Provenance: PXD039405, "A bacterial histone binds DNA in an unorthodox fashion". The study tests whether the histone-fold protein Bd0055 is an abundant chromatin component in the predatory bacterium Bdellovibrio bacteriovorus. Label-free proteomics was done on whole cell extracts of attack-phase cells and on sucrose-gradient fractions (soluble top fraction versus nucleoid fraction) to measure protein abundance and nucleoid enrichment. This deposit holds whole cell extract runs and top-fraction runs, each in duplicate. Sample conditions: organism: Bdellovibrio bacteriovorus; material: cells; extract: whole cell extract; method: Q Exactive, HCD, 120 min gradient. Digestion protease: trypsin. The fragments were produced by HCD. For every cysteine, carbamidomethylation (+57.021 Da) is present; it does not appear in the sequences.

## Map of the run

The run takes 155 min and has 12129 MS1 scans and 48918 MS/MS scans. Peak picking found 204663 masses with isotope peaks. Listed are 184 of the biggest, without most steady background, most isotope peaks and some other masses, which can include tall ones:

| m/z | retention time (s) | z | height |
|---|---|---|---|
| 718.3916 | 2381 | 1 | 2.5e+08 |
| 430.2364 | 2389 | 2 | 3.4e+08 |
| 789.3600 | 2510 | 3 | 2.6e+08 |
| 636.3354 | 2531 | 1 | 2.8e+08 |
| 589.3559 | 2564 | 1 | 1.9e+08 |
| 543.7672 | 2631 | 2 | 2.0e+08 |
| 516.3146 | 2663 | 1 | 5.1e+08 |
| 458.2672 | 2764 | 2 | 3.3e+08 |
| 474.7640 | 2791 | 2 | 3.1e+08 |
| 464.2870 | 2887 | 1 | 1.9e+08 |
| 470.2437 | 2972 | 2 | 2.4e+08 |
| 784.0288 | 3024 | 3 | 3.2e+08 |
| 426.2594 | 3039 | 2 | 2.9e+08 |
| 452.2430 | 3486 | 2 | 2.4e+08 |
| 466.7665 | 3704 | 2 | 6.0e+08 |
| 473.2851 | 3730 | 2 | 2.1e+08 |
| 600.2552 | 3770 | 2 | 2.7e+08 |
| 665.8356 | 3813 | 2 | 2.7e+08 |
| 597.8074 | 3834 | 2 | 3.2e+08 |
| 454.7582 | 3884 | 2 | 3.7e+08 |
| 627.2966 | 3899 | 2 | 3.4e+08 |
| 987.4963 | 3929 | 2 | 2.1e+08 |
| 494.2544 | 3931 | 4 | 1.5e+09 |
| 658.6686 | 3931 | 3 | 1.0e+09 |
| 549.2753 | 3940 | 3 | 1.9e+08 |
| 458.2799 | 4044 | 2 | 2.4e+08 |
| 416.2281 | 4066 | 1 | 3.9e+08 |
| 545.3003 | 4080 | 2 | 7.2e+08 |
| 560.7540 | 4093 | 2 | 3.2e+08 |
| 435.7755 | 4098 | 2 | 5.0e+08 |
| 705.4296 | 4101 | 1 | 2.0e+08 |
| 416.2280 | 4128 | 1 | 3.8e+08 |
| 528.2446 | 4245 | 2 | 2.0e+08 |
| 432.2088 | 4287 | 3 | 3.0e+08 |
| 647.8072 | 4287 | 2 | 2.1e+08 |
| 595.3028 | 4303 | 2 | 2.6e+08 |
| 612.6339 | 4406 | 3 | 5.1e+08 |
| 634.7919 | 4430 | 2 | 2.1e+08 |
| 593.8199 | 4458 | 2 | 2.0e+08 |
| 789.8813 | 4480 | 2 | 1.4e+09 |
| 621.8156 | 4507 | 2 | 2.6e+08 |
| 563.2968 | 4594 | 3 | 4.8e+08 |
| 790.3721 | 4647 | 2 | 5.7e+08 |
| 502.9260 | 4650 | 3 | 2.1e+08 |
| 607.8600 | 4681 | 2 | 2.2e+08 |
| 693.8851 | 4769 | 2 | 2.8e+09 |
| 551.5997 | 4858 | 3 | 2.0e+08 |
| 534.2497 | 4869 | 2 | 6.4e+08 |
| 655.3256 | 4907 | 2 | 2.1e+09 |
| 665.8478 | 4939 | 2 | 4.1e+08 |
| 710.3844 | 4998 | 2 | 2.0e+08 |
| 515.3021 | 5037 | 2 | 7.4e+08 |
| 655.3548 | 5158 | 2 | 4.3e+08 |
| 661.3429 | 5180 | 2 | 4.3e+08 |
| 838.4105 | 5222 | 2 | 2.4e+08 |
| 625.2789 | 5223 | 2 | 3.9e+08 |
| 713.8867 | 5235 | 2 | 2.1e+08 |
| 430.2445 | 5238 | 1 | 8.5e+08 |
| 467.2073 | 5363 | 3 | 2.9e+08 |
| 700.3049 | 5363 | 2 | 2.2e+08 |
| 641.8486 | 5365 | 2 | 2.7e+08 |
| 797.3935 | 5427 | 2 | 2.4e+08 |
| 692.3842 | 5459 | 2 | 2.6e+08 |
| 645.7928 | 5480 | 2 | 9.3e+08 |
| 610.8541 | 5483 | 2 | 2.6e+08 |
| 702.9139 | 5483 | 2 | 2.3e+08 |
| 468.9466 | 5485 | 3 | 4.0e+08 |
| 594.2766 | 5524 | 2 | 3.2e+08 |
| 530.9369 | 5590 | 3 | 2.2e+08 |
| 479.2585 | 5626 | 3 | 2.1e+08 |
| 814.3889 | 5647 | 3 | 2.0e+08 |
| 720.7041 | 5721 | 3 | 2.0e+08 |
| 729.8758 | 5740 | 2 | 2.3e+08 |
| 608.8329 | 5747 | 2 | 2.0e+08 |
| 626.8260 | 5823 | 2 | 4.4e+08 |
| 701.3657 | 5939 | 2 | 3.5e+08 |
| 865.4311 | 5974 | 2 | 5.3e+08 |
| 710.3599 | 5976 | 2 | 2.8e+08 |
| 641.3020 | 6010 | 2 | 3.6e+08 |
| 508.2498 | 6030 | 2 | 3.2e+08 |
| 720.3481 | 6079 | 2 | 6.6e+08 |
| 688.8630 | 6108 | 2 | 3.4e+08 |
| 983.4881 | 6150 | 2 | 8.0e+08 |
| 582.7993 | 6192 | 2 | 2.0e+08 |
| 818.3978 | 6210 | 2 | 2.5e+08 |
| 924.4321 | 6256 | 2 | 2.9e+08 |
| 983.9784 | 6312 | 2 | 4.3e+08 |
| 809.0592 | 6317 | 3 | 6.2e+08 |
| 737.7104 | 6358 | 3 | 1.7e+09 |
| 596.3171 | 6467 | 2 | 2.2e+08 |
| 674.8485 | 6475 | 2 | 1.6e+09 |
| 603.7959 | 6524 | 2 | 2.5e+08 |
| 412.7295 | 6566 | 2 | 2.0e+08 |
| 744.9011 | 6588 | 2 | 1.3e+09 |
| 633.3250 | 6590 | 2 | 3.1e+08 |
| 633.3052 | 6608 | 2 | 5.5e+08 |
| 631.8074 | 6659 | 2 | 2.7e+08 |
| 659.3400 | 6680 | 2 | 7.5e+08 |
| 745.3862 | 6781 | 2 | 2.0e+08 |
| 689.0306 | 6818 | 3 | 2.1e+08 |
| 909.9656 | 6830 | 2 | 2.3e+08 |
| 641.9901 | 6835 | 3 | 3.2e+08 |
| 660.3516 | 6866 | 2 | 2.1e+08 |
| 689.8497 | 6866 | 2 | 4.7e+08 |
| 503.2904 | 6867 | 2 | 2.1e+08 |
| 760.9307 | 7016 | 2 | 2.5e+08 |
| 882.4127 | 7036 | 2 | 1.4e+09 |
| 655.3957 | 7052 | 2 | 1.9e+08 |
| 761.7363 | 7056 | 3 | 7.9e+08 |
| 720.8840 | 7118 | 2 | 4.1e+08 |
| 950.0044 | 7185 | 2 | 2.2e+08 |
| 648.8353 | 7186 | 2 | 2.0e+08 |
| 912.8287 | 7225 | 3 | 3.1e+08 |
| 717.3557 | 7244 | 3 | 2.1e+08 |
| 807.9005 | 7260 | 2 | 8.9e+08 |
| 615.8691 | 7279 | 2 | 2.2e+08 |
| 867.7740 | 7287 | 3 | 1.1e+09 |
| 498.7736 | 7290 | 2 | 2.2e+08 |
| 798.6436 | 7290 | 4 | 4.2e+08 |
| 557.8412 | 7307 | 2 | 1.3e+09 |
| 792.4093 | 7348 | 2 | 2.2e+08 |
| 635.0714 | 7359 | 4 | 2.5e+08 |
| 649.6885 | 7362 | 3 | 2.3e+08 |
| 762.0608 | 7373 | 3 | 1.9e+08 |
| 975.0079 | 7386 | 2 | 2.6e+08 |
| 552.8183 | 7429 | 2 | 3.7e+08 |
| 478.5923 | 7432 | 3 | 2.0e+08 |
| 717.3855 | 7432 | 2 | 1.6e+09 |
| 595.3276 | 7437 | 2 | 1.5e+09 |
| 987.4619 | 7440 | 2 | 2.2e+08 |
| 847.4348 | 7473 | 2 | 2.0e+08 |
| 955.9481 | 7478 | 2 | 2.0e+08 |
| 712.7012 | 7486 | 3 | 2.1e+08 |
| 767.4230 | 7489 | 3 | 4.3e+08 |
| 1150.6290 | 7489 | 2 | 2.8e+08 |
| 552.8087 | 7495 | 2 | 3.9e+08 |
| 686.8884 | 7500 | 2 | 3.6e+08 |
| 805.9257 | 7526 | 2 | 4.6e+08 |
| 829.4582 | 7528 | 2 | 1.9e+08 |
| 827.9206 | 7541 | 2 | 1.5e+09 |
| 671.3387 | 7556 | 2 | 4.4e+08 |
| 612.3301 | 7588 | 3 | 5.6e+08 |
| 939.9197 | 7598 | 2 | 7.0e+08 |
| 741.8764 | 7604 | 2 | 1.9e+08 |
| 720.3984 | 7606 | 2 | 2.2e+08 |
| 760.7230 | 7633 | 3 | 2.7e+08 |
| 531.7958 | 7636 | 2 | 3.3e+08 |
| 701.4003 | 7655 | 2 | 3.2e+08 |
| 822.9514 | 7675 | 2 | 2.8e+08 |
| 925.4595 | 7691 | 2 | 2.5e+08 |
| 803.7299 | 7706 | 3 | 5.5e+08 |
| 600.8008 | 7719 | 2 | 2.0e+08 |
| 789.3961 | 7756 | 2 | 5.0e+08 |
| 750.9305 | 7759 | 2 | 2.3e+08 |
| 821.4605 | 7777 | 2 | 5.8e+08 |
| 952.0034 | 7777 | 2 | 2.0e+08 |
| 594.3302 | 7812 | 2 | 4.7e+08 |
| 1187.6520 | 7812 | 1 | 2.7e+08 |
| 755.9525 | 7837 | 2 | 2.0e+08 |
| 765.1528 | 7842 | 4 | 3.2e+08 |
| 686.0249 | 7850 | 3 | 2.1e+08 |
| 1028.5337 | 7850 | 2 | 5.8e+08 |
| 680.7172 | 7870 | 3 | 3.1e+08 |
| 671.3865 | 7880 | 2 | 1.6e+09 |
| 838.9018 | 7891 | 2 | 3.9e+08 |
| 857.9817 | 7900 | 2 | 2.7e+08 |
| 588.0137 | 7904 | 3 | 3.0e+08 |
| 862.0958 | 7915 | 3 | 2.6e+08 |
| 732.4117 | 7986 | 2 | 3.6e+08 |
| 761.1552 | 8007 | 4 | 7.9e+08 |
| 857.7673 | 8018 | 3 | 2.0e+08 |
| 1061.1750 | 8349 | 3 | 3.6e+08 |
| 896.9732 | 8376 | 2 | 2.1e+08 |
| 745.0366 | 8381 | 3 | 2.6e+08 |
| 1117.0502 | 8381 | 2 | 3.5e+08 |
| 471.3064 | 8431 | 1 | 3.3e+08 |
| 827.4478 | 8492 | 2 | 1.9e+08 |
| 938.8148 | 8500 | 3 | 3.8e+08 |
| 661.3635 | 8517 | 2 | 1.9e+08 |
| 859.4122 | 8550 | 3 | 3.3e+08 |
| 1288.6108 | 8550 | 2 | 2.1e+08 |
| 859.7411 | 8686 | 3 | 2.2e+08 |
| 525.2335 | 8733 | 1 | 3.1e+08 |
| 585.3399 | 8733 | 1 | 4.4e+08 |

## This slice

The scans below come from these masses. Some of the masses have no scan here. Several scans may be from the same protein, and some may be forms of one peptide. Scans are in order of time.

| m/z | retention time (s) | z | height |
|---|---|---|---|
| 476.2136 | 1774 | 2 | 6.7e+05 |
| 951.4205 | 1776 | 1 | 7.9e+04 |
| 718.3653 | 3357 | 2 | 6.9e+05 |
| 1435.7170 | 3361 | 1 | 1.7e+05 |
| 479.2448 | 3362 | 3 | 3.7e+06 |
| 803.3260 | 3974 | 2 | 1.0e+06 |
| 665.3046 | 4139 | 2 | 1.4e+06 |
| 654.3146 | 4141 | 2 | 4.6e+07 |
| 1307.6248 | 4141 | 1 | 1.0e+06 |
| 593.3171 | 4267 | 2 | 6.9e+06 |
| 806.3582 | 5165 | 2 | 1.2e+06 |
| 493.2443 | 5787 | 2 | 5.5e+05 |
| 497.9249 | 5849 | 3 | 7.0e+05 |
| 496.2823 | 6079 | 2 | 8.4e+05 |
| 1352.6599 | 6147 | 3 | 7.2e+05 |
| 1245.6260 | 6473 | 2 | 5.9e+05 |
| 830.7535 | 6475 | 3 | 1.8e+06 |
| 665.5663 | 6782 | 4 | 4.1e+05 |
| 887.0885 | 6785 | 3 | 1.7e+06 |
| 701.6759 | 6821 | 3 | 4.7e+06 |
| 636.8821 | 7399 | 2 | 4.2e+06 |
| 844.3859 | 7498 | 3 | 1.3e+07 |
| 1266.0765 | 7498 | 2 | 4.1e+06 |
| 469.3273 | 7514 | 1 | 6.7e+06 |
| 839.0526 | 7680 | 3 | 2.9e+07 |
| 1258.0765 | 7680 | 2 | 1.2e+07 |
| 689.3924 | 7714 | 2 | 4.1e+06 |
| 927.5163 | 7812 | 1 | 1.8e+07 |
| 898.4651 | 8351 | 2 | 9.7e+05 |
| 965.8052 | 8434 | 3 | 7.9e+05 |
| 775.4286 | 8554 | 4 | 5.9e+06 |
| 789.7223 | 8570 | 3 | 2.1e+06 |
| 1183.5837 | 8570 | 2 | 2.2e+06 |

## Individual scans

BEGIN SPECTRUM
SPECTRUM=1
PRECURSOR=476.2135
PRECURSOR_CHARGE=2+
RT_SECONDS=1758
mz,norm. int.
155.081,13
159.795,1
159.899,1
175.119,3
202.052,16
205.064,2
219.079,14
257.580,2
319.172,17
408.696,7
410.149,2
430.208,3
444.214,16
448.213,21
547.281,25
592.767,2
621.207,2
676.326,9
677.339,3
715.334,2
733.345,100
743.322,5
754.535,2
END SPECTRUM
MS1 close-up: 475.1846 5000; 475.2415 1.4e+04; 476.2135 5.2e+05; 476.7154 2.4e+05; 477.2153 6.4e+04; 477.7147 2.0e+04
Interpreted peaks: {"y1 +R": 175.119, "y3 +GS": 319.172, "y4 +E": 448.213, "y5 +V": 547.281, "y6 +E": 676.326, "y7 +G": 733.345, "b2 +AM(+15.99)": 219.079, "y4-H2O": 430.208, "y7-H2O": 715.334, "b2-CH4SO": 155.081, "parent-CH4SO++": 444.214, "int. M(+15.99)G": 205.064}
Suggested sequence: AM(+15.99)GEVEGSR
Chance of being right: 99%
Lower-ranked matches: n/a

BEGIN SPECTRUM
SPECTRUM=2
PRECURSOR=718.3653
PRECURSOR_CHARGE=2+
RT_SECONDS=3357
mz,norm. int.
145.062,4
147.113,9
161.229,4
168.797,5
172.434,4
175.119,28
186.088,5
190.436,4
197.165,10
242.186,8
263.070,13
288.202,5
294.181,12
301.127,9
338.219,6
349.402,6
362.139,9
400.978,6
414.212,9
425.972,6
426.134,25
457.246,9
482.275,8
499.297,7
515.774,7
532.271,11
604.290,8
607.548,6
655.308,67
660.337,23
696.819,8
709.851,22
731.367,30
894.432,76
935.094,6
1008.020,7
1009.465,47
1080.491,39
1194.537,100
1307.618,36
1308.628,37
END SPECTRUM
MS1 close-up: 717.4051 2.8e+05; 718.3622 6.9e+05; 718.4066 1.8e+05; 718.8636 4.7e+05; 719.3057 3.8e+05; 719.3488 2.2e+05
Interpreted peaks: {"y1 +R": 175.119, "y4 +EVE": 532.271, "y5 +Q": 660.337, "y6 +A": 731.367, "y7 +Y": 894.432, "y8 +D": 1009.465, "y9 +A": 1080.491, "y10 +N": 1194.537, "y11 +L": 1307.618, "b2 +KL": 242.186, "b3-H2O": 338.219, "parent-NH3++": 709.851, "int. NA": 186.088, "y11 isotope": 1308.628}
Suggested sequence: KLNADYAQEVER
Chance of being right: 99%
Lower-ranked matches: n/a

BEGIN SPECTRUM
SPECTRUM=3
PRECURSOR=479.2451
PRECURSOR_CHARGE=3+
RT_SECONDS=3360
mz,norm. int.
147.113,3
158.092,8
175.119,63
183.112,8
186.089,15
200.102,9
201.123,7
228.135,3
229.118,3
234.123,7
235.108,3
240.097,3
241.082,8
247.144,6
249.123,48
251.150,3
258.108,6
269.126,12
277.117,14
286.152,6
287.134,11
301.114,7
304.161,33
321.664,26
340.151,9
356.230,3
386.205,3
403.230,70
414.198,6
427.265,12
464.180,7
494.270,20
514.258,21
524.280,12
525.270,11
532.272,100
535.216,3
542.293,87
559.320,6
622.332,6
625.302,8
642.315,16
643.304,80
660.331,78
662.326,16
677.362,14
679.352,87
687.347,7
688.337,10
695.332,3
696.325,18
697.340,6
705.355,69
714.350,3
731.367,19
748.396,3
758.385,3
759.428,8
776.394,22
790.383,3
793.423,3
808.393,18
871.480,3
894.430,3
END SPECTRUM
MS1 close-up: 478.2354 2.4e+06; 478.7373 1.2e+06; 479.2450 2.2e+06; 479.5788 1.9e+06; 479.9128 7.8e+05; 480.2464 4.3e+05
Same neutral mass as scan 2, in a different charge state and at about the same time. Shared peaks include scan 2's y1, y4, y5, y6 and y7.
Interpreted peaks: {"y1 +R": 175.119, "y2 +E": 304.161, "y3 +V": 403.230, "y4 +E": 532.272, "y5 +Q": 660.331, "y6 +A": 731.367, "y7 +Y": 894.430, "b3 +KLN": 356.230, "b4 +A": 427.265, "b5 +D": 542.293, "b6 +Y": 705.355, "b7 +A": 776.394, "y1-NH3": 158.092, "y2-H2O": 286.152, "y2-NH3": 287.134, "y3-NH3": 386.205, "y4-H2O": 514.258, "y5-H2O": 642.315, "y5-NH3": 643.304, "y5-H2O++": 321.664, "b5-H2O": 524.280, "b5-NH3": 525.270, "b6-H2O": 687.347, "b7-H2O": 758.385, "a6": 677.362, "a7": 748.396, "int. NA": 186.089, "int. AQ": 200.102, "int. EV-CO": 201.123, "int. LN": 228.135, "int. EV": 229.118, "int. YA": 235.108, "int. QE-H2O": 240.097, "int. QE": 258.108, "int. NAD": 301.114, "int. LNAD": 414.198, "int. NADY": 464.180}
Suggested sequence: KLNADYAQEVER
Chance of being right: 99%
Lower-ranked matches: n/a

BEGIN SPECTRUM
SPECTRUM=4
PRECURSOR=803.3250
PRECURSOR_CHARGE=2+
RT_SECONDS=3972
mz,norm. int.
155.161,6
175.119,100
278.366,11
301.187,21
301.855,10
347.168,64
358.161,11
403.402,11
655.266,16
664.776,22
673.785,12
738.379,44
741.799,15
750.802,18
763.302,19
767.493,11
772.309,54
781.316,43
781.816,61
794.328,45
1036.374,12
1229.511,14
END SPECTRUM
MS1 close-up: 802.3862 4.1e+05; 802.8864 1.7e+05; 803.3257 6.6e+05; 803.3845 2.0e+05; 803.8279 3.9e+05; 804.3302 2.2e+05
Interpreted peaks: no assignments
Suggested sequence: unidentified

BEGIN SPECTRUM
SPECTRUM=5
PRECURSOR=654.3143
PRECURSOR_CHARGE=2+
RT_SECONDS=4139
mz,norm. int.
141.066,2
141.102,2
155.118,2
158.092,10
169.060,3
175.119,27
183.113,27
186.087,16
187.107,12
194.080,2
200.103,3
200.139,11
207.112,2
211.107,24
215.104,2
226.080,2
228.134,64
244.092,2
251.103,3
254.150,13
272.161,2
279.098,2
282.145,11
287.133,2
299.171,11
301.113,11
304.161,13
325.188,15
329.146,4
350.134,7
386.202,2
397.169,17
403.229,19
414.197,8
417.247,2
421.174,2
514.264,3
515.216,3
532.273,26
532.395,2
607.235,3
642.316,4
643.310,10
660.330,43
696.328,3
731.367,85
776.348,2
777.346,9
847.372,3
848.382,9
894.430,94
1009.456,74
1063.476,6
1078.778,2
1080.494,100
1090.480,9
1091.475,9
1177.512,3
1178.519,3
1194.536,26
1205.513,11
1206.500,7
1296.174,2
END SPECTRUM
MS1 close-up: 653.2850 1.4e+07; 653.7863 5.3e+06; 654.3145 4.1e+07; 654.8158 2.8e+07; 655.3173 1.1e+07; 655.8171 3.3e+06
Compared with scan 3, this peptide measures about 128.10 Da lighter. Shared peaks include scan 3's y1, y2, y3, y4, y5, y6 and y7. Shifted by that mass: scan 3's b3 to 228.134 (b2 here), b4 to 299.171 (b3 here), b5 to 414.197 (b4 here).
Interpreted peaks: {"y1 +R": 175.119, "y2 +E": 304.161, "y3 +V": 403.229, "y4 +E": 532.273, "y5 +Q": 660.330, "y6 +A": 731.367, "y7 +Y": 894.430, "y8 +D": 1009.456, "y9 +A": 1080.494, "y10 +N": 1194.536, "b2 +LN": 228.134, "b3 +A": 299.171, "b4 +D": 414.197, "b7 +YAQ": 776.348, "y1-NH3": 158.092, "y2-NH3": 287.133, "y3-NH3": 386.202, "y4-H2O": 514.264, "y5-H2O": 642.316, "y5-NH3": 643.310, "y9-NH3": 1063.476, "y10-NH3": 1177.512, "b2-NH3": 211.107, "b3-NH3": 282.145, "b4-NH3": 397.169, "a2": 200.139, "int. NA": 186.087, "int. AQ": 200.103, "int. DY-CO": 251.103, "int. DY": 279.098, "int. NAD": 301.113, "int. AQE": 329.146, "int. ADY": 350.134, "int. ADYA": 421.174, "y10-NH3 isotope": 1178.519}
Suggested sequence: LNADYAQEVER
Chance of being right: 99%
Lower-ranked matches: n/a

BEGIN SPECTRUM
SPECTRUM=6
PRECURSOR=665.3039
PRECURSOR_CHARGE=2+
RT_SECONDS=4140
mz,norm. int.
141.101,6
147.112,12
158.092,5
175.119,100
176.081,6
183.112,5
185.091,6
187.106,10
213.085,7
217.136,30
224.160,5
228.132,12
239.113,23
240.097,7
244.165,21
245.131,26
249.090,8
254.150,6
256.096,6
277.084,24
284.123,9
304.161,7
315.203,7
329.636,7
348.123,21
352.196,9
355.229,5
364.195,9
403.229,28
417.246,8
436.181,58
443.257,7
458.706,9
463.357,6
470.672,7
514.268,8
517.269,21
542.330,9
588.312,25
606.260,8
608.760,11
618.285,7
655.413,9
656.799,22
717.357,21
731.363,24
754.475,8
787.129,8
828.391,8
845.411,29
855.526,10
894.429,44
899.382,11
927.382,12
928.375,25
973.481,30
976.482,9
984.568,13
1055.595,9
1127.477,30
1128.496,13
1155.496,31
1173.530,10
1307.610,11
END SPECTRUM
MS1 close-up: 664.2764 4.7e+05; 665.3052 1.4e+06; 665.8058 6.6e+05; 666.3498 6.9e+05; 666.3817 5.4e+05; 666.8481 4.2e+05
Compared with scan 5, this peptide measures about 21.98 Da heavier. Shared peaks include that scan's b2, y1, y2, y3, y6 and y7. Moved by the same mass: scan 5's b4 to 436.181.
Interpreted peaks: {"y1 +R": 175.119, "y2 +E": 304.161, "y3 +V": 403.229, "y6 +AQE": 731.363, "y7 +Y": 894.429, "y10++ +NAD(+21.98)": 608.760, "b2 +LN": 228.132, "b4 +AD(+21.98)": 436.181, "b8": 927.382, "b10 +VE": 1155.496, "y1-NH3": 158.092, "y4-H2O": 514.268, "a8": 899.382, "parent-NH3++": 656.799}
Suggested sequence: LNADYAQEVER plus a sodium ion in place of a proton (+21.982 Da), site not determined
Chance of being right: 90%
Lower-ranked matches: n/a

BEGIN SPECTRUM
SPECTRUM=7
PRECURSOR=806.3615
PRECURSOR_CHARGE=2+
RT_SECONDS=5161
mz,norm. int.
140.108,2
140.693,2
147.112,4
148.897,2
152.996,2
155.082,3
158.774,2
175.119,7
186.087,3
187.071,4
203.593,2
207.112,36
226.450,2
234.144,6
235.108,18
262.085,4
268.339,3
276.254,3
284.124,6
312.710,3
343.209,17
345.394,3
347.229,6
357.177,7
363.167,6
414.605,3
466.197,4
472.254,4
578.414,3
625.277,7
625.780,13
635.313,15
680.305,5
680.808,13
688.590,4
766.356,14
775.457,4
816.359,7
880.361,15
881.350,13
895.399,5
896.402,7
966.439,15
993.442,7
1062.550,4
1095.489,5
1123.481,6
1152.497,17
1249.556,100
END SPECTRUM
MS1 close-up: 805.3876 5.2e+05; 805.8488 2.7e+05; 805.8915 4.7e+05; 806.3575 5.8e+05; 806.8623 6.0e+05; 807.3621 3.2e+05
Interpreted peaks: {"y1 +R": 175.119, "y3 +PA": 343.209, "y4 +E": 472.254, "y5 +Y": 635.313, "y6 +M": 766.356, "y7 +E": 895.399, "y8 +A": 966.439, "y9 +E": 1095.489, "y10 +G": 1152.497, "y11 +P": 1249.556, "y11++": 625.277, "b2 +SF": 235.108, "b3 +Q": 363.167, "y12-H2O++": 680.305, "a2": 207.112, "int. PG": 155.082, "int. GE": 187.071, "int. PGE": 284.124}
Suggested sequence: SFQPGEAEMYEPAR
Chance of being right: 99%
Lower-ranked matches: n/a

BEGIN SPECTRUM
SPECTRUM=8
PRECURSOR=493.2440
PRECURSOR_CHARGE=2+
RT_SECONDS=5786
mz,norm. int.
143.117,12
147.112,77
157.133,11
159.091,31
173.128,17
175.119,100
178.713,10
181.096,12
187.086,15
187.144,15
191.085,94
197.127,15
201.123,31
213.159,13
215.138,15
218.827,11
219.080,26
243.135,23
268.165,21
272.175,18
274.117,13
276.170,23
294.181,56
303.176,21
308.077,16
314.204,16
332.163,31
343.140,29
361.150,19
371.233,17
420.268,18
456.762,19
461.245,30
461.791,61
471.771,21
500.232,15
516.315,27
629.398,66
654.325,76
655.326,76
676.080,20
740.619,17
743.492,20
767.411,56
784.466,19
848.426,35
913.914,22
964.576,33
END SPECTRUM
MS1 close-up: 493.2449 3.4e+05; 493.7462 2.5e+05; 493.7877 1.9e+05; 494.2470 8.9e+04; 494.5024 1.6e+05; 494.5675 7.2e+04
Interpreted peaks: {"y1 +K": 147.112, "y2 +F": 294.181, "y5 +SSW": 654.325, "y6 +I": 767.411, "b2 +M(+15.99)A": 219.080, "b3 +I": 332.163, "y2-H2O": 276.170, "b3-CH4SO": 268.165, "a2": 191.085, "parent-CH4SO++": 461.245, "int. SSW-H2O": 343.140, "int. SSW": 361.150, "imm. W": 159.091}
Suggested sequence: M(+15.99)AISSWFK
Chance of being right: 98%
Lower-ranked matches: n/a

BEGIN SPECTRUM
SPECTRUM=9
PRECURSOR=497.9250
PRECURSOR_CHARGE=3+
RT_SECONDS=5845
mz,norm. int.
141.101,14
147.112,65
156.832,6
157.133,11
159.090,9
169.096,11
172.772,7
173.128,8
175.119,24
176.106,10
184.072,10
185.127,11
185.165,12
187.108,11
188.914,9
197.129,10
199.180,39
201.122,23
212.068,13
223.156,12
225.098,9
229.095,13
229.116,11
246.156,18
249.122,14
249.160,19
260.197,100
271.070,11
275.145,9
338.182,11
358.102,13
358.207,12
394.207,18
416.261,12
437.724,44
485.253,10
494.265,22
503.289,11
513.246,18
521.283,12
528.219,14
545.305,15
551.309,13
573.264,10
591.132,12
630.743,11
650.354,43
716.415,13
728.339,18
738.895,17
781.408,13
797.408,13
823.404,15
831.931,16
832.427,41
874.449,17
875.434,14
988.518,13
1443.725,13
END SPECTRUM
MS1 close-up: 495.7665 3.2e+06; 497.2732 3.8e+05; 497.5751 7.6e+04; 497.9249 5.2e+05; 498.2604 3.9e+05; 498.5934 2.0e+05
Interpreted peaks: {"y1 +K": 147.112, "y2 +L": 260.197, "y4 +QD": 503.289, "y5 +F": 650.354, "y6++ +H": 394.207, "y7 +S": 874.449, "y7++": 437.724, "y8++ +L": 494.265, "b2 +NN": 229.095, "y8-H2O++": 485.253, "b2-NH3": 212.068, "int. LSH": 338.182, "int. HFQD": 528.219}
Suggested sequence: NNYLLSHFQDLK
Chance of being right: 99%
Lower-ranked matches: n/a

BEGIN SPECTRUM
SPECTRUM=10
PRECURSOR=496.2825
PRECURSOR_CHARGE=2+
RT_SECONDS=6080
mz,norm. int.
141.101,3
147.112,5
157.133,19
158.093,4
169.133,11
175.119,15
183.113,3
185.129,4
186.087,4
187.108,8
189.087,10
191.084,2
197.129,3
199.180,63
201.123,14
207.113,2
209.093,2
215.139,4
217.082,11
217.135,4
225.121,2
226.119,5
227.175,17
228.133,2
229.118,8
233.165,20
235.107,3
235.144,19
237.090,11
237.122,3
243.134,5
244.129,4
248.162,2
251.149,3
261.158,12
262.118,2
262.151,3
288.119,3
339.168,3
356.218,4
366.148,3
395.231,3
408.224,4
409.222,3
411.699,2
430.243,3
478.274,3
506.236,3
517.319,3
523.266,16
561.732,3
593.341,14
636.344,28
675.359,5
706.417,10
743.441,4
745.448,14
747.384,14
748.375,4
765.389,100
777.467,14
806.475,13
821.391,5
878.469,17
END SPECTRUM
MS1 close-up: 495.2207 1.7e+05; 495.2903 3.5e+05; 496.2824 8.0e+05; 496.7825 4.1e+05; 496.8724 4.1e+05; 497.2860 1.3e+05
Interpreted peaks: {"y1 +R": 175.119, "y2 +S": 262.151, "y3 +F": 409.222, "y4 +N": 523.266, "y5 +L": 636.344, "y6 +E": 765.389, "y7 +I": 878.469, "b2 +LI": 227.175, "b3 +E": 356.218, "y1-NH3": 158.093, "y4-NH3": 506.236, "y6-H2O": 747.384, "y6-NH3": 748.375, "a2": 199.180, "int. FS-CO": 207.113, "int. IE-CO": 215.139, "int. LN": 228.133, "int. FS": 235.107, "int. IE": 243.134, "int. NF": 262.118}
Suggested sequence: LIELNFSR
Chance of being right: 99%
Lower-ranked matches: n/a

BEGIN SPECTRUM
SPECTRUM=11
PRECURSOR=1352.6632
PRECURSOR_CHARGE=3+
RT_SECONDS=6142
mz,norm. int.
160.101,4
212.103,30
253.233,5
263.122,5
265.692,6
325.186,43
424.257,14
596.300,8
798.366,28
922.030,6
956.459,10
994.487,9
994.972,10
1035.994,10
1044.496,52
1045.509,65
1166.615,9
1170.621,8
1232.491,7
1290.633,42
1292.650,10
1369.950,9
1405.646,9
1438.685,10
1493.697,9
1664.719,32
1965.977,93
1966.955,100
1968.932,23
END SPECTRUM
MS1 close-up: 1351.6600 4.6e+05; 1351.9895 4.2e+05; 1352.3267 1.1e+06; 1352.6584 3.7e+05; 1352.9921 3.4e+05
Interpreted peaks: no assignments
Suggested sequence: none found

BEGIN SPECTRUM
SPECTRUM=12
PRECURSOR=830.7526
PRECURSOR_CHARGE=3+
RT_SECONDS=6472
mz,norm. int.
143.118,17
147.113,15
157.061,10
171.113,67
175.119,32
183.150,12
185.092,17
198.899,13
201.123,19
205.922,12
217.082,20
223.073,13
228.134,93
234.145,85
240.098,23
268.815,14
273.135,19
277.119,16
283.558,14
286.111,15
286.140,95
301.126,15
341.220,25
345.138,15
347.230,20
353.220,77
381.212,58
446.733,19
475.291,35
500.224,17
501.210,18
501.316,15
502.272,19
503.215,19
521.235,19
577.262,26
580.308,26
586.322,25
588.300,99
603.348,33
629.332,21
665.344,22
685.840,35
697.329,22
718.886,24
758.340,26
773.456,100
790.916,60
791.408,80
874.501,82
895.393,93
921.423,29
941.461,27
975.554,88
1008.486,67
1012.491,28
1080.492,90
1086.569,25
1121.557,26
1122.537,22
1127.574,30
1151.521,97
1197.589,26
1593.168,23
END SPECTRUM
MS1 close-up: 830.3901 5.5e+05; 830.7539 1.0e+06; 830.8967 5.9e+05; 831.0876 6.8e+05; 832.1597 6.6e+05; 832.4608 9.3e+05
Interpreted peaks: {"y1 +K": 147.113, "y2 +S": 234.145, "y3 +I": 347.230, "y4 +Q": 475.291, "y5 +Q": 603.348, "y7 +GI": 773.456, "y8 +T": 874.501, "y9 +T": 975.554, "y5-NH3": 586.322, "y10-NH3": 1086.569}
Suggested sequence: VSDLNNEISAASGEQTTGIQQISK
Chance of being right: 90%
Lower-ranked matches: n/a

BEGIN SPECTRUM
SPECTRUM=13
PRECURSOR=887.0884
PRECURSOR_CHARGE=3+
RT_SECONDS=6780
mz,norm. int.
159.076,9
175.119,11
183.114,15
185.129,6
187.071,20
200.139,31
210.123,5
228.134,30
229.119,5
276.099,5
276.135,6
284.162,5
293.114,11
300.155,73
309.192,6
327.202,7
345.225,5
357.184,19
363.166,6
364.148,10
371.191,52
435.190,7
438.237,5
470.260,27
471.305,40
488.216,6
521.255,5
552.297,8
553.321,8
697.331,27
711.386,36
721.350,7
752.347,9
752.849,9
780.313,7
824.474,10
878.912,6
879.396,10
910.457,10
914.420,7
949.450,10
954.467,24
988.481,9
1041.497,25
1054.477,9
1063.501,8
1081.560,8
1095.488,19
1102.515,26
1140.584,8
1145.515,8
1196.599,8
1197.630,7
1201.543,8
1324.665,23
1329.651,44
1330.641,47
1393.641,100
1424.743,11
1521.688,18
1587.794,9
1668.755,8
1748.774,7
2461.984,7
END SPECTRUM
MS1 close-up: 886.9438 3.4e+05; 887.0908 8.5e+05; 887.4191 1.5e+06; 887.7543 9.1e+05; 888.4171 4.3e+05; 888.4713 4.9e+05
Interpreted peaks: {"y4": 471.305, "y7 +M(+15.99)YE": 910.457, "y12": 1393.641, "y12++": 697.331, "y13 +Q": 1521.688, "y14 +F": 1668.755, "y17++ +AAS": 949.450, "y19++ +YE": 1095.488, "b2 +DA": 187.071, "b3 +I": 300.155, "b4 +A": 371.191, "b5 +V": 470.260, "y12-CH4SO": 1329.651, "y13-H2O++": 752.347, "y13-NH3++": 752.849, "y19-CH4SO++": 1063.501, "a2": 159.076, "int. AI": 185.129, "int. FQ": 276.135, "int. YE": 293.114, "int. SFQ": 363.166, "int. YEA": 364.148, "int. YEAA": 435.190}
Suggested sequence: DAIAVYEAASFQPGEAEM(+15.99)YEPARK
Chance of being right: 90%
Lower-ranked matches: n/a

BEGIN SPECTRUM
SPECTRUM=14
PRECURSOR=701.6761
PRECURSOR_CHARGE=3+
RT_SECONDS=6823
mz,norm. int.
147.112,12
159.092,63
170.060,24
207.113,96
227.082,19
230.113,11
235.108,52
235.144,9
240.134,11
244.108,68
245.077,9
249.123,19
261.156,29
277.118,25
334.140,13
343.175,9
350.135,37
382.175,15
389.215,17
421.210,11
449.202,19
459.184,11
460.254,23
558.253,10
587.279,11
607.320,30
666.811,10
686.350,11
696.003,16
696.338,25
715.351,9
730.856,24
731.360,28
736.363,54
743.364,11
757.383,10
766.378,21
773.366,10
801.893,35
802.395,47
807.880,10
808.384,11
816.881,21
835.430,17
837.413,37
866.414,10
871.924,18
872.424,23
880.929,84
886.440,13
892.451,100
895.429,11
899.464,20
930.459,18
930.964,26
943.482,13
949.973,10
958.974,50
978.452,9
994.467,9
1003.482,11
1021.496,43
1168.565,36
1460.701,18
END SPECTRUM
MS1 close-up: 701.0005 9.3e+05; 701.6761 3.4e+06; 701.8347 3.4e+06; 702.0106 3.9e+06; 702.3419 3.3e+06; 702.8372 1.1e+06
Interpreted peaks: no assignments
Suggested sequence: not identified
Part of the spectrum fits: SFFEGVEFAQGGK [z=2] - y1 147.112, b2 235.108, y3 261.156, b3 382.175, y4 389.215, y5 460.254, y6 607.320, y7 736.363, y8 835.430, y9 892.451, y10 1021.496, y11 1168.565

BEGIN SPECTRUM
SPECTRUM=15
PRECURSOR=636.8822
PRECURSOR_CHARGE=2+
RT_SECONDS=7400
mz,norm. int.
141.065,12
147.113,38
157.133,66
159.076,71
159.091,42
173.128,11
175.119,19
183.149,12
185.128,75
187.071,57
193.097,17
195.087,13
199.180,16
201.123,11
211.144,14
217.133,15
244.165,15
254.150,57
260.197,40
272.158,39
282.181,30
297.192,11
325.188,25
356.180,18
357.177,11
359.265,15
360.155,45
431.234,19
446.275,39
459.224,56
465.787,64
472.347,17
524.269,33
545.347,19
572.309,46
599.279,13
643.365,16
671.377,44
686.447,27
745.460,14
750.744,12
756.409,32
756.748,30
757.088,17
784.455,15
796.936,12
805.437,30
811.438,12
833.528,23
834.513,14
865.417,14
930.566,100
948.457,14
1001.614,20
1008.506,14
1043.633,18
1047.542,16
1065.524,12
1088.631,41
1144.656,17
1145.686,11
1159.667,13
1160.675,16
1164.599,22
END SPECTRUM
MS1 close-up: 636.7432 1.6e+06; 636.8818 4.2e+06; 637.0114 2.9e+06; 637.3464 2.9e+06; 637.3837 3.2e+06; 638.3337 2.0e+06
Interpreted peaks: {"y1 +K": 147.113, "y2 +I": 260.197, "y3 +V": 359.265, "y4 +I": 472.347, "y6 +DV": 686.447, "y7 +F": 833.528, "y8 +P": 930.566, "y8++": 465.787, "y9 +A": 1001.614, "y10 +S": 1088.631, "y11 +A": 1159.667, "b2 +IA": 185.128, "b3 +S": 272.158, "b3-H2O": 254.150, "b4-H2O": 325.188, "a2": 157.133, "a3": 244.165, "int. PFD": 360.155, "int. PFDV": 459.224, "int. PFDVI": 572.309, "int. PFDVIV": 671.377, "y11 isotope": 1160.675}
Suggested sequence: IASAPFDVIVIK
Chance of being right: 99%
Lower-ranked matches: n/a

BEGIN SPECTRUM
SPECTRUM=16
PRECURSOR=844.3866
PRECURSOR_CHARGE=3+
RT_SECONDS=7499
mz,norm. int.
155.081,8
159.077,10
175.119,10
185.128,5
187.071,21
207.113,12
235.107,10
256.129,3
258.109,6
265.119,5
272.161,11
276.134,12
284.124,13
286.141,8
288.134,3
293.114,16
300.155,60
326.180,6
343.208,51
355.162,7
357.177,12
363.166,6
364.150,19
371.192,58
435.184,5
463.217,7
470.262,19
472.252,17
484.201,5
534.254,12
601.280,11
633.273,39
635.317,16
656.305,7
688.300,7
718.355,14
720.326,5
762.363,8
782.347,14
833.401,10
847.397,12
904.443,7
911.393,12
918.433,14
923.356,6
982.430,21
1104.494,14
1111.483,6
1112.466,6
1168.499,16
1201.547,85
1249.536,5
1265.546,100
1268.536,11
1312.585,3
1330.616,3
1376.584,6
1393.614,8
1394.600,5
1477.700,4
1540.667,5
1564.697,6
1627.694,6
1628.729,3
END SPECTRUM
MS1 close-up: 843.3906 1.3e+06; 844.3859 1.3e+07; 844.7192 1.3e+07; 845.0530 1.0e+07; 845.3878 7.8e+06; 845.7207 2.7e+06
Relative to scan 13, this peptide measures about 128.11 Da lighter. Recurring here: scan 13's b2, b3, b4 and b5. Moved by the same mass, divided by the ion's charge: scan 13's y4 to 343.208 (y3 here), y7 to 782.347 (y6 here), y12 to 1265.546 (y11 here), y12++ to 633.273 (y11++ here), y14 to 1540.667 (y13 here).
Interpreted peaks: {"y1 +R": 175.119, "y3 +PA": 343.208, "y4 +E": 472.252, "y5 +Y": 635.317, "y6 +M(+15.99)": 782.347, "y7 +E": 911.393, "y8 +A": 982.430, "y9 +E": 1111.483, "y10 +G": 1168.499, "y11 +P": 1265.546, "y11++": 633.273, "y12 +Q": 1393.614, "y13 +F": 1540.667, "y14 +S": 1627.694, "b2 +DA": 187.071, "b3 +I": 300.155, "b4 +A": 371.192, "b5 +V": 470.262, "b7 +YE": 762.363, "b8 +A": 833.401, "b9 +A": 904.443, "y3-NH3": 326.180, "y6-CH4SO": 718.355, "y7-CH4SO": 847.397, "y8-CH4SO": 918.433, "y10-CH4SO": 1104.494, "y11-CH4SO": 1201.547, "y11-CH4SO++": 601.280, "y12-NH3": 1376.584, "y12-H2O++": 688.300, "a2": 159.077, "a3": 272.161, "int. PG": 155.081, "int. AI": 185.128, "int. SF-CO": 207.113, "int. SF": 235.107, "int. GEA": 258.109, "int. YE-CO": 265.119, "int. FQ": 276.134, "int. PGE": 284.124, "int. YE": 293.114, "int. PGEA": 355.162, "int. SFQ": 363.166, "int. YEA": 364.150, "int. YEAA": 435.184, "int. AVYE": 463.217, "int. PGEAE": 484.201}
Suggested sequence: DAIAVYEAASFQPGEAEM(+15.99)YEPAR
Chance of being right: 99%
Lower-ranked matches: n/a

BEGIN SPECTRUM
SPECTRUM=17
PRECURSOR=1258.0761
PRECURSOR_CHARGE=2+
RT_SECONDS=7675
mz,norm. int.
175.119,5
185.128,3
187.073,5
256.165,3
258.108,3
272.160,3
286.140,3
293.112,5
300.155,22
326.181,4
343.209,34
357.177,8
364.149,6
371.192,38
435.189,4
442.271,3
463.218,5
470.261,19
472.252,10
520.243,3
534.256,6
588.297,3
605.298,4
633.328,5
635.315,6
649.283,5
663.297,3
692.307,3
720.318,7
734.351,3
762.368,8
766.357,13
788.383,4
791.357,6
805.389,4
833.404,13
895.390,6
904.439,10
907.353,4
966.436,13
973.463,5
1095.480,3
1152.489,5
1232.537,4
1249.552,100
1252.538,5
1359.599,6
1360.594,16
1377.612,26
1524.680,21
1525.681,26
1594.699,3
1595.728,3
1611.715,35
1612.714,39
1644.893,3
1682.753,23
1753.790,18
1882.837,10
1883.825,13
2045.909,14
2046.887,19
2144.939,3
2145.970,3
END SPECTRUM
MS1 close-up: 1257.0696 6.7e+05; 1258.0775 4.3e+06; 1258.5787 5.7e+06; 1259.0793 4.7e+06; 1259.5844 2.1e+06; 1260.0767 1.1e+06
Relative to scan 16, this peptide measures about 16.00 Da lighter. The peaks in common include scan 16's b5, b7, b8, b9, y1, y3, y4 and y5. Moved by the same mass: that scan's y6 to 766.357, y7 to 895.390, y8 to 966.436, y9 to 1095.480, y10 to 1152.489.
Interpreted peaks: {"y1 +R": 175.119, "y3 +PA": 343.209, "y4 +E": 472.252, "y5 +Y": 635.315, "y6 +M": 766.357, "y7 +E": 895.390, "y8 +A": 966.436, "y9 +E": 1095.480, "y10 +G": 1152.489, "y11 +P": 1249.552, "y12 +Q": 1377.612, "y13 +F": 1524.680, "y14 +S": 1611.715, "y15 +A": 1682.753, "y16 +A": 1753.790, "y17 +E": 1882.837, "y18 +Y": 2045.909, "b2 +DA": 187.073, "b3 +I": 300.155, "b4 +A": 371.192, "b5 +V": 470.261, "b6 +Y": 633.328, "b7 +E": 762.368, "b8 +A": 833.404, "b9 +A": 904.439, "y3-NH3": 326.181, "y11-NH3": 1232.537, "y12-H2O": 1359.599, "y12-NH3": 1360.594, "y14-NH3": 1594.699, "b10-H2O": 973.463, "a3": 272.160, "int. AI": 185.128, "int. AIA": 256.165, "int. GEA": 258.108, "int. YE": 293.112, "int. YEA": 364.149, "int. YEAA": 435.189, "int. AVYE": 463.218, "y13 isotope": 1525.681, "y14 isotope": 1612.714, "y17 isotope": 1883.825}
Suggested sequence: DAIAVYEAASFQPGEAEMYEPAR
Chance of being right: 99%
Lower-ranked matches: n/a

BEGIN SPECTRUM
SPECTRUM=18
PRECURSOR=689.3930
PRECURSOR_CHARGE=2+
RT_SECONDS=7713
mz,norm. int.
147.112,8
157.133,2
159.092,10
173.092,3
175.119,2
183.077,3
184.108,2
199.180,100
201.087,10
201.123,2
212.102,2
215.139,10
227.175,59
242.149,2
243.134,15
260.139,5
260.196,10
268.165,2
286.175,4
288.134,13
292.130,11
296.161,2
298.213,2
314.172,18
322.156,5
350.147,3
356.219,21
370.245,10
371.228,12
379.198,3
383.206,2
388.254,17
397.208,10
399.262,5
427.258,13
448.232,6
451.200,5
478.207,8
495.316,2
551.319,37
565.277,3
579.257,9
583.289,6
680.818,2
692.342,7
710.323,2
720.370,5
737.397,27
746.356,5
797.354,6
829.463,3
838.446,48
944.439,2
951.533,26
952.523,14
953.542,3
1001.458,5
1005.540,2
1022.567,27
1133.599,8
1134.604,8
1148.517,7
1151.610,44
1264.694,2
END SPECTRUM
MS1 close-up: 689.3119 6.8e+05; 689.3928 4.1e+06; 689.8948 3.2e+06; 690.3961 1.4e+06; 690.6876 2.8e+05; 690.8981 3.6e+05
Interpreted peaks: {"y1 +K": 147.112, "y2 +L": 260.196, "y3 +Q": 388.254, "y4 +Y": 551.319, "y5 +W": 737.397, "y6 +T": 838.446, "y7 +L": 951.533, "y8 +A": 1022.567, "y9 +E": 1151.610, "y10 +L": 1264.694, "b2 +LL": 227.175, "b3 +E": 356.219, "b4 +A": 427.258, "y3-H2O": 370.245, "y3-NH3": 371.228, "y5-NH3": 720.370, "y8-NH3": 1005.540, "y9-H2O": 1133.599, "a2": 199.180, "a4": 399.262, "int. EA-CO": 173.092, "int. EA-H2O": 183.077, "int. EA": 201.087, "int. LT": 215.139, "int. QL": 242.149, "int. LE": 243.134, "int. TW-CO": 260.139, "int. ALT-H2O": 268.165, "int. ALT": 286.175, "int. TW": 288.134, "int. YQ": 292.130, "int. LEA-H2O": 296.161, "int. LEA": 314.172, "int. WY-CO": 322.156, "int. WY": 350.147, "int. TWY": 451.200, "int. WYQ": 478.207, "int. TWYQ": 579.257, "imm. W": 159.092, "y9-H2O isotope": 1134.604}
Suggested sequence: LLEALTWYQLK
Chance of being right: 99%
Lower-ranked matches: n/a

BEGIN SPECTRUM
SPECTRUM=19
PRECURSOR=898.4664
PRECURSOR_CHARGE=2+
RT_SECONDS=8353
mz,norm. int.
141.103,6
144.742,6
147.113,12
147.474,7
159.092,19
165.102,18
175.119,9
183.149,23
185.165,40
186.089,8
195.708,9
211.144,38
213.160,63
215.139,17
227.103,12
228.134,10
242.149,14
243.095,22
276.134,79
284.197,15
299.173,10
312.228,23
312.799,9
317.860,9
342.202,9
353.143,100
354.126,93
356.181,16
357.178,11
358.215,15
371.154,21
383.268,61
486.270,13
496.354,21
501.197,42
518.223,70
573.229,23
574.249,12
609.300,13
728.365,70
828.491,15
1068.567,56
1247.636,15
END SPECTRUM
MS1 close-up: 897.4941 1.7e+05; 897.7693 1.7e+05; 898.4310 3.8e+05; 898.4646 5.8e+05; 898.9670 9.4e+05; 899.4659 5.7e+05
Interpreted peaks: no assignments
Suggested sequence: none found

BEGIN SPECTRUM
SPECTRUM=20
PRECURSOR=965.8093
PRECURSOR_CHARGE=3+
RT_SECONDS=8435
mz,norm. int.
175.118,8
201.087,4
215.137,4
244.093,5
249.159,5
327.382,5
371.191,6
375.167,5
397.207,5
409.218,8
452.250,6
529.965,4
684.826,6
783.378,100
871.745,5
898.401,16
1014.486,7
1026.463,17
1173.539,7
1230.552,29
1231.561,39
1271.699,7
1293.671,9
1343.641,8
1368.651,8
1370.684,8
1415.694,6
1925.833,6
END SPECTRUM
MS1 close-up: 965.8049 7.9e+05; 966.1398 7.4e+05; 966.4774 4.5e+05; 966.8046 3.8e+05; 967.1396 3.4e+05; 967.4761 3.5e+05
Interpreted peaks: {"y1 +R": 175.118, "y3 +FS": 409.218, "y6 +PNY": 783.378, "y7 +D": 898.401, "y8 +Q": 1026.463, "y9 +F": 1173.539, "y10 +G": 1230.552, "y11 +L": 1343.641, "b13": 1368.651, "a2": 249.159, "int. AE": 201.087, "int. QD": 244.093, "int. PNY": 375.167, "int. PVAE": 397.207, "y10 isotope": 1231.561}
Suggested sequence: YLGYTSMPVAEVGLALGFQDPNYFSR
Chance of being right: 90%
Lower-ranked matches: n/a

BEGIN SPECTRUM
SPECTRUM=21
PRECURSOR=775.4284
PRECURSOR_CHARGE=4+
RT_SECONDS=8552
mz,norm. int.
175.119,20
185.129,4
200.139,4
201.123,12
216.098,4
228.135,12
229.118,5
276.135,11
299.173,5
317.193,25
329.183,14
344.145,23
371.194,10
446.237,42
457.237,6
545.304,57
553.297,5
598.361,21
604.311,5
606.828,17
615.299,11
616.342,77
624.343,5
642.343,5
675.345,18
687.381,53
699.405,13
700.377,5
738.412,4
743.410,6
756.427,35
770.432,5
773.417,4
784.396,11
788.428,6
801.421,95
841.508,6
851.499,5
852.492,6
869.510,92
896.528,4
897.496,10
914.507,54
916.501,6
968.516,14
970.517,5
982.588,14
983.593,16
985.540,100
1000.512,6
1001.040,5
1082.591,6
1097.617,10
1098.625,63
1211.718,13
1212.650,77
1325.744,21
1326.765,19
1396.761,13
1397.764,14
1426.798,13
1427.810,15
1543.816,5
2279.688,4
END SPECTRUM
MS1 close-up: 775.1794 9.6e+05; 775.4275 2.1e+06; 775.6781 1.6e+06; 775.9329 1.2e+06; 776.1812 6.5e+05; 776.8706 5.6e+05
Interpreted peaks: {"y1 +R": 175.119, "y3 +AA": 317.193, "y4 +E": 446.237, "y5 +V": 545.304, "y6 +A": 616.342, "y7 +A": 687.381, "y8 +N": 801.421, "y9 +L": 914.507, "y10 +A": 985.540, "y11 +L": 1098.625, "y12 +L": 1211.718, "y14 +TN": 1426.798, "y19++": 1001.040, "b5": 598.361, "b6 +T": 699.405, "b7 +G": 756.427, "b8 +L": 869.510, "b9 +I": 982.588, "b10 +D": 1097.617, "b11 +D": 1212.650, "b11++": 606.828, "b12 +I": 1325.744, "b13 +A": 1396.761, "b14 +F": 1543.816, "y8-NH3": 784.396, "y10-NH3": 968.516, "b7-H2O": 738.412, "b8-H2O": 851.499, "b8-NH3": 852.492, "int. IA": 185.129, "int. VQ-CO": 200.139, "int. ID-CO": 201.123, "int. TN": 216.098, "int. VQ": 228.135, "int. ID": 229.118, "int. FQ": 276.135, "int. ALN": 299.173, "int. TNL": 329.183, "int. IDD": 344.145, "int. QEI": 371.194, "int. QTNL": 457.237, "b9 isotope": 983.593, "b13 isotope": 1397.764, "y14 isotope": 1427.810}
Suggested sequence: KVQEITGLIDDIAFQTNLLALNAAVEAAR at M+1
Chance of being right: 90%
Lower-ranked matches: n/a

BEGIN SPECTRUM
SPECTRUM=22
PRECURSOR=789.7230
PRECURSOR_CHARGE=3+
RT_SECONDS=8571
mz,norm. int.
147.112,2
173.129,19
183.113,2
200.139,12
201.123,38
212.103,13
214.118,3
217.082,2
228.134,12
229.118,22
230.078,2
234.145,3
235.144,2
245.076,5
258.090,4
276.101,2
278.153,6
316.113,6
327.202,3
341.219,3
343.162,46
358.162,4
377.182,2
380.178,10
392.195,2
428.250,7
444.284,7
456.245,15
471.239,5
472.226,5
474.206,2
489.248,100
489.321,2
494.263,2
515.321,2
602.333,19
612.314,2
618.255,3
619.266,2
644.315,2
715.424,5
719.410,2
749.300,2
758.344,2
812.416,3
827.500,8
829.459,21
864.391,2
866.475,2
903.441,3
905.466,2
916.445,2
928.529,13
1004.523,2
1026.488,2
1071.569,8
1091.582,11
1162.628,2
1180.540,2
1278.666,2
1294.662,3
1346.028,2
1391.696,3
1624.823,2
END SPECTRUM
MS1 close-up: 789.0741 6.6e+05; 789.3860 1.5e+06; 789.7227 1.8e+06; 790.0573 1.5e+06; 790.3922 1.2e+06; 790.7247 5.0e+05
Interpreted peaks: {"y1 +K": 147.112, "y2 +M": 278.153, "y3 +N": 392.195, "y4 +P": 489.248, "y5 +I": 602.333, "y7 +NI": 829.459, "y8 +V": 928.529, "y9 +Y": 1091.582, "y10 +A": 1162.628, "y12 +ND": 1391.696, "b2 +DI": 229.118, "b3 +N": 343.162, "b4 +I": 456.245, "y4-H2O": 471.239, "y4-NH3": 472.226, "a2": 201.123, "a4": 428.250, "int. IN-CO": 200.139, "int. PN": 212.103, "int. VN": 214.118, "int. IN": 228.134, "int. ND": 230.078, "int. MGS-H2O": 258.090, "int. MGS": 276.101, "int. VNI": 327.202, "int. INI": 341.219, "int. YVN": 377.182}
Suggested sequence: DINIMGSMLNDAYVNIIPNMK at M+1
Chance of being right: 99%
Lower-ranked matches: n/a

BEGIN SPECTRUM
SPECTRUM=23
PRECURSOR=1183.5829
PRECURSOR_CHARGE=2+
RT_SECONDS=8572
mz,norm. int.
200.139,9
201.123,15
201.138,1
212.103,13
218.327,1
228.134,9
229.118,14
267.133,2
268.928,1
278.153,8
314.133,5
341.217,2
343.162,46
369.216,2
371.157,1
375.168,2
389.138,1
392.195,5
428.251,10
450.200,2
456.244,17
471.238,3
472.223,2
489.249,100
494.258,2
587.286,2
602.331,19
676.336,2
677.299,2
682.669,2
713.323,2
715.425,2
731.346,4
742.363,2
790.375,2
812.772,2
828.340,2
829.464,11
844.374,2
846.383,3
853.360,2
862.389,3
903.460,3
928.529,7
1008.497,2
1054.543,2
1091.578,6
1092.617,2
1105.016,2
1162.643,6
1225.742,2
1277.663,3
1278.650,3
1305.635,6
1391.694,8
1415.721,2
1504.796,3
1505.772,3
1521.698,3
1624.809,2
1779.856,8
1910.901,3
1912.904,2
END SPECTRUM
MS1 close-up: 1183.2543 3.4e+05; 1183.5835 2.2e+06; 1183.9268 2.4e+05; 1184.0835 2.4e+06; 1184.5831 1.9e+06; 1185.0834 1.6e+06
Interpreted peaks: {"y2 +MK": 278.153, "y3 +N": 392.195, "y4 +P": 489.249, "y5 +I": 602.331, "y6 +I": 715.425, "y7 +N": 829.464, "y8 +V": 928.529, "y9 +Y": 1091.578, "y10 +A": 1162.643, "y11 +D": 1277.663, "y12 +N": 1391.694, "y13 +L": 1504.796, "y16 +GSM": 1779.856, "y17 +M": 1910.901, "b2 +DI": 229.118, "b3 +N": 343.162, "b4 +I": 456.244, "b5 +M": 587.286, "b7 +GS": 731.346, "b8 +M": 862.389, "y3-NH3": 375.168, "y4-H2O": 471.238, "y4-NH3": 472.223, "b7-H2O": 713.323, "b8-H2O": 844.374, "a2": 201.123, "a4": 428.251, "int. IN-CO": 200.139, "int. PN": 212.103, "int. IN": 228.134, "int. INI": 341.217}
Suggested sequence: DINIMGSMLNDAYVNIIPNMK
Chance of being right: 99%
Lower-ranked matches: n/a

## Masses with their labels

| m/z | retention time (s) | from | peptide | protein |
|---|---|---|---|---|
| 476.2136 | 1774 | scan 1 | AM(+15.99)GEVEGSR | Chemotaxis protein (Q6MQ24) |
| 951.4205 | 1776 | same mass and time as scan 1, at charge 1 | AM(+15.99)GEVEGSR | Chemotaxis protein (Q6MQ24) |
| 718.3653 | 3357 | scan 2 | KLNADYAQEVER | Chemotaxis protein (Q6MQ24) |
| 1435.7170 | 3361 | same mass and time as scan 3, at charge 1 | KLNADYAQEVER | Chemotaxis protein (Q6MQ24) |
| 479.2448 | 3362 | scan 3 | KLNADYAQEVER | Chemotaxis protein (Q6MQ24) |
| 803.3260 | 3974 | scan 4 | unassigned | - |
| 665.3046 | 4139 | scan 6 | LNADYAQEVER, carrying a sodium ion in place of a proton (+21.982 Da) at an undetermined site | Chemotaxis protein (Q6MQ24) |
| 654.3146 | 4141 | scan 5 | LNADYAQEVER | Chemotaxis protein (Q6MQ24) |
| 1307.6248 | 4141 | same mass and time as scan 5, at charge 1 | LNADYAQEVER | Chemotaxis protein (Q6MQ24) |
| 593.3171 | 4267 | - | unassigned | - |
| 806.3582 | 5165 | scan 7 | SFQPGEAEMYEPAR | Chemotaxis protein (Q6MQ24) |
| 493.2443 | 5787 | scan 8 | M(+15.99)AISSWFK | Chemotaxis protein (Q6MQ24) |
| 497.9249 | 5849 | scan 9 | NNYLLSHFQDLK | menC |
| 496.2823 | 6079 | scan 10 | LIELNFSR | pobR |
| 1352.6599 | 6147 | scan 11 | unassigned | - |
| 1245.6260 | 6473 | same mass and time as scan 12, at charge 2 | VSDLNNEISAASGEQTTGIQQISK | a variant or close relative of Chemotaxis protein (Q6MQ24) |
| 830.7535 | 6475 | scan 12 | VSDLNNEISAASGEQTTGIQQISK | a variant or close relative of Chemotaxis protein (Q6MQ24) |
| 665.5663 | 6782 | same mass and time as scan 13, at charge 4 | DAIAVYEAASFQPGEAEM(+15.99)YEPARK | Chemotaxis protein (Q6MQ24) |
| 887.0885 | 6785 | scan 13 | DAIAVYEAASFQPGEAEM(+15.99)YEPARK | Chemotaxis protein (Q6MQ24) |
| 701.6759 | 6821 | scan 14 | unassigned | - |
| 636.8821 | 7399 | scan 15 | IASAPFDVIVIK | menC |
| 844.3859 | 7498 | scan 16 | DAIAVYEAASFQPGEAEM(+15.99)YEPAR | Chemotaxis protein (Q6MQ24) |
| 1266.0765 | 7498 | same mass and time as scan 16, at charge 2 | DAIAVYEAASFQPGEAEM(+15.99)YEPAR | Chemotaxis protein (Q6MQ24) |
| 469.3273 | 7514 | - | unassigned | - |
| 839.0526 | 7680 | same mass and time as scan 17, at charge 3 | DAIAVYEAASFQPGEAEMYEPAR | Chemotaxis protein (Q6MQ24) |
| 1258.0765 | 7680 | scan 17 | DAIAVYEAASFQPGEAEMYEPAR | Chemotaxis protein (Q6MQ24) |
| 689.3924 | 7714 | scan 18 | LLEALTWYQLK | menC |
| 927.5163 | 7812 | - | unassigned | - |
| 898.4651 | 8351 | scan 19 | unassigned | - |
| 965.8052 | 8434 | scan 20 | YLGYTSMPVAEVGLALGFQDPNYFSR | pobR |
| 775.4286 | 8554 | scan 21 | KVQEITGLIDDIAFQTNLLALNAAVEAAR at M+1 | trg |
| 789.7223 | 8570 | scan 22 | DINIMGSMLNDAYVNIIPNMK at M+1 | Chemotaxis protein (Q6MQ24) |
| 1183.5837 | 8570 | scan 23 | DINIMGSMLNDAYVNIIPNMK | Chemotaxis protein (Q6MQ24) |

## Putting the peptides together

- Scans 1, 2, 3, 5, 6, 7, 8, 12, 13, 16, 17, 22 and 23: 9 peptides of Chemotaxis protein (Bd0663, Q6MQ24) or of its close relatives.
- Scans 9, 15 and 18: 3 peptides of o-succinylbenzoate synthase (menC, Q6MQC7). These scans cover residues 101-112, 217-228 and 318-328 of its 330 residues.
- Scans 10 and 20: 2 peptides of Putative transcriptional regulator (pobR, Q6MJ67). These scans cover residues 190-197 and 242-267 of its 285 residues.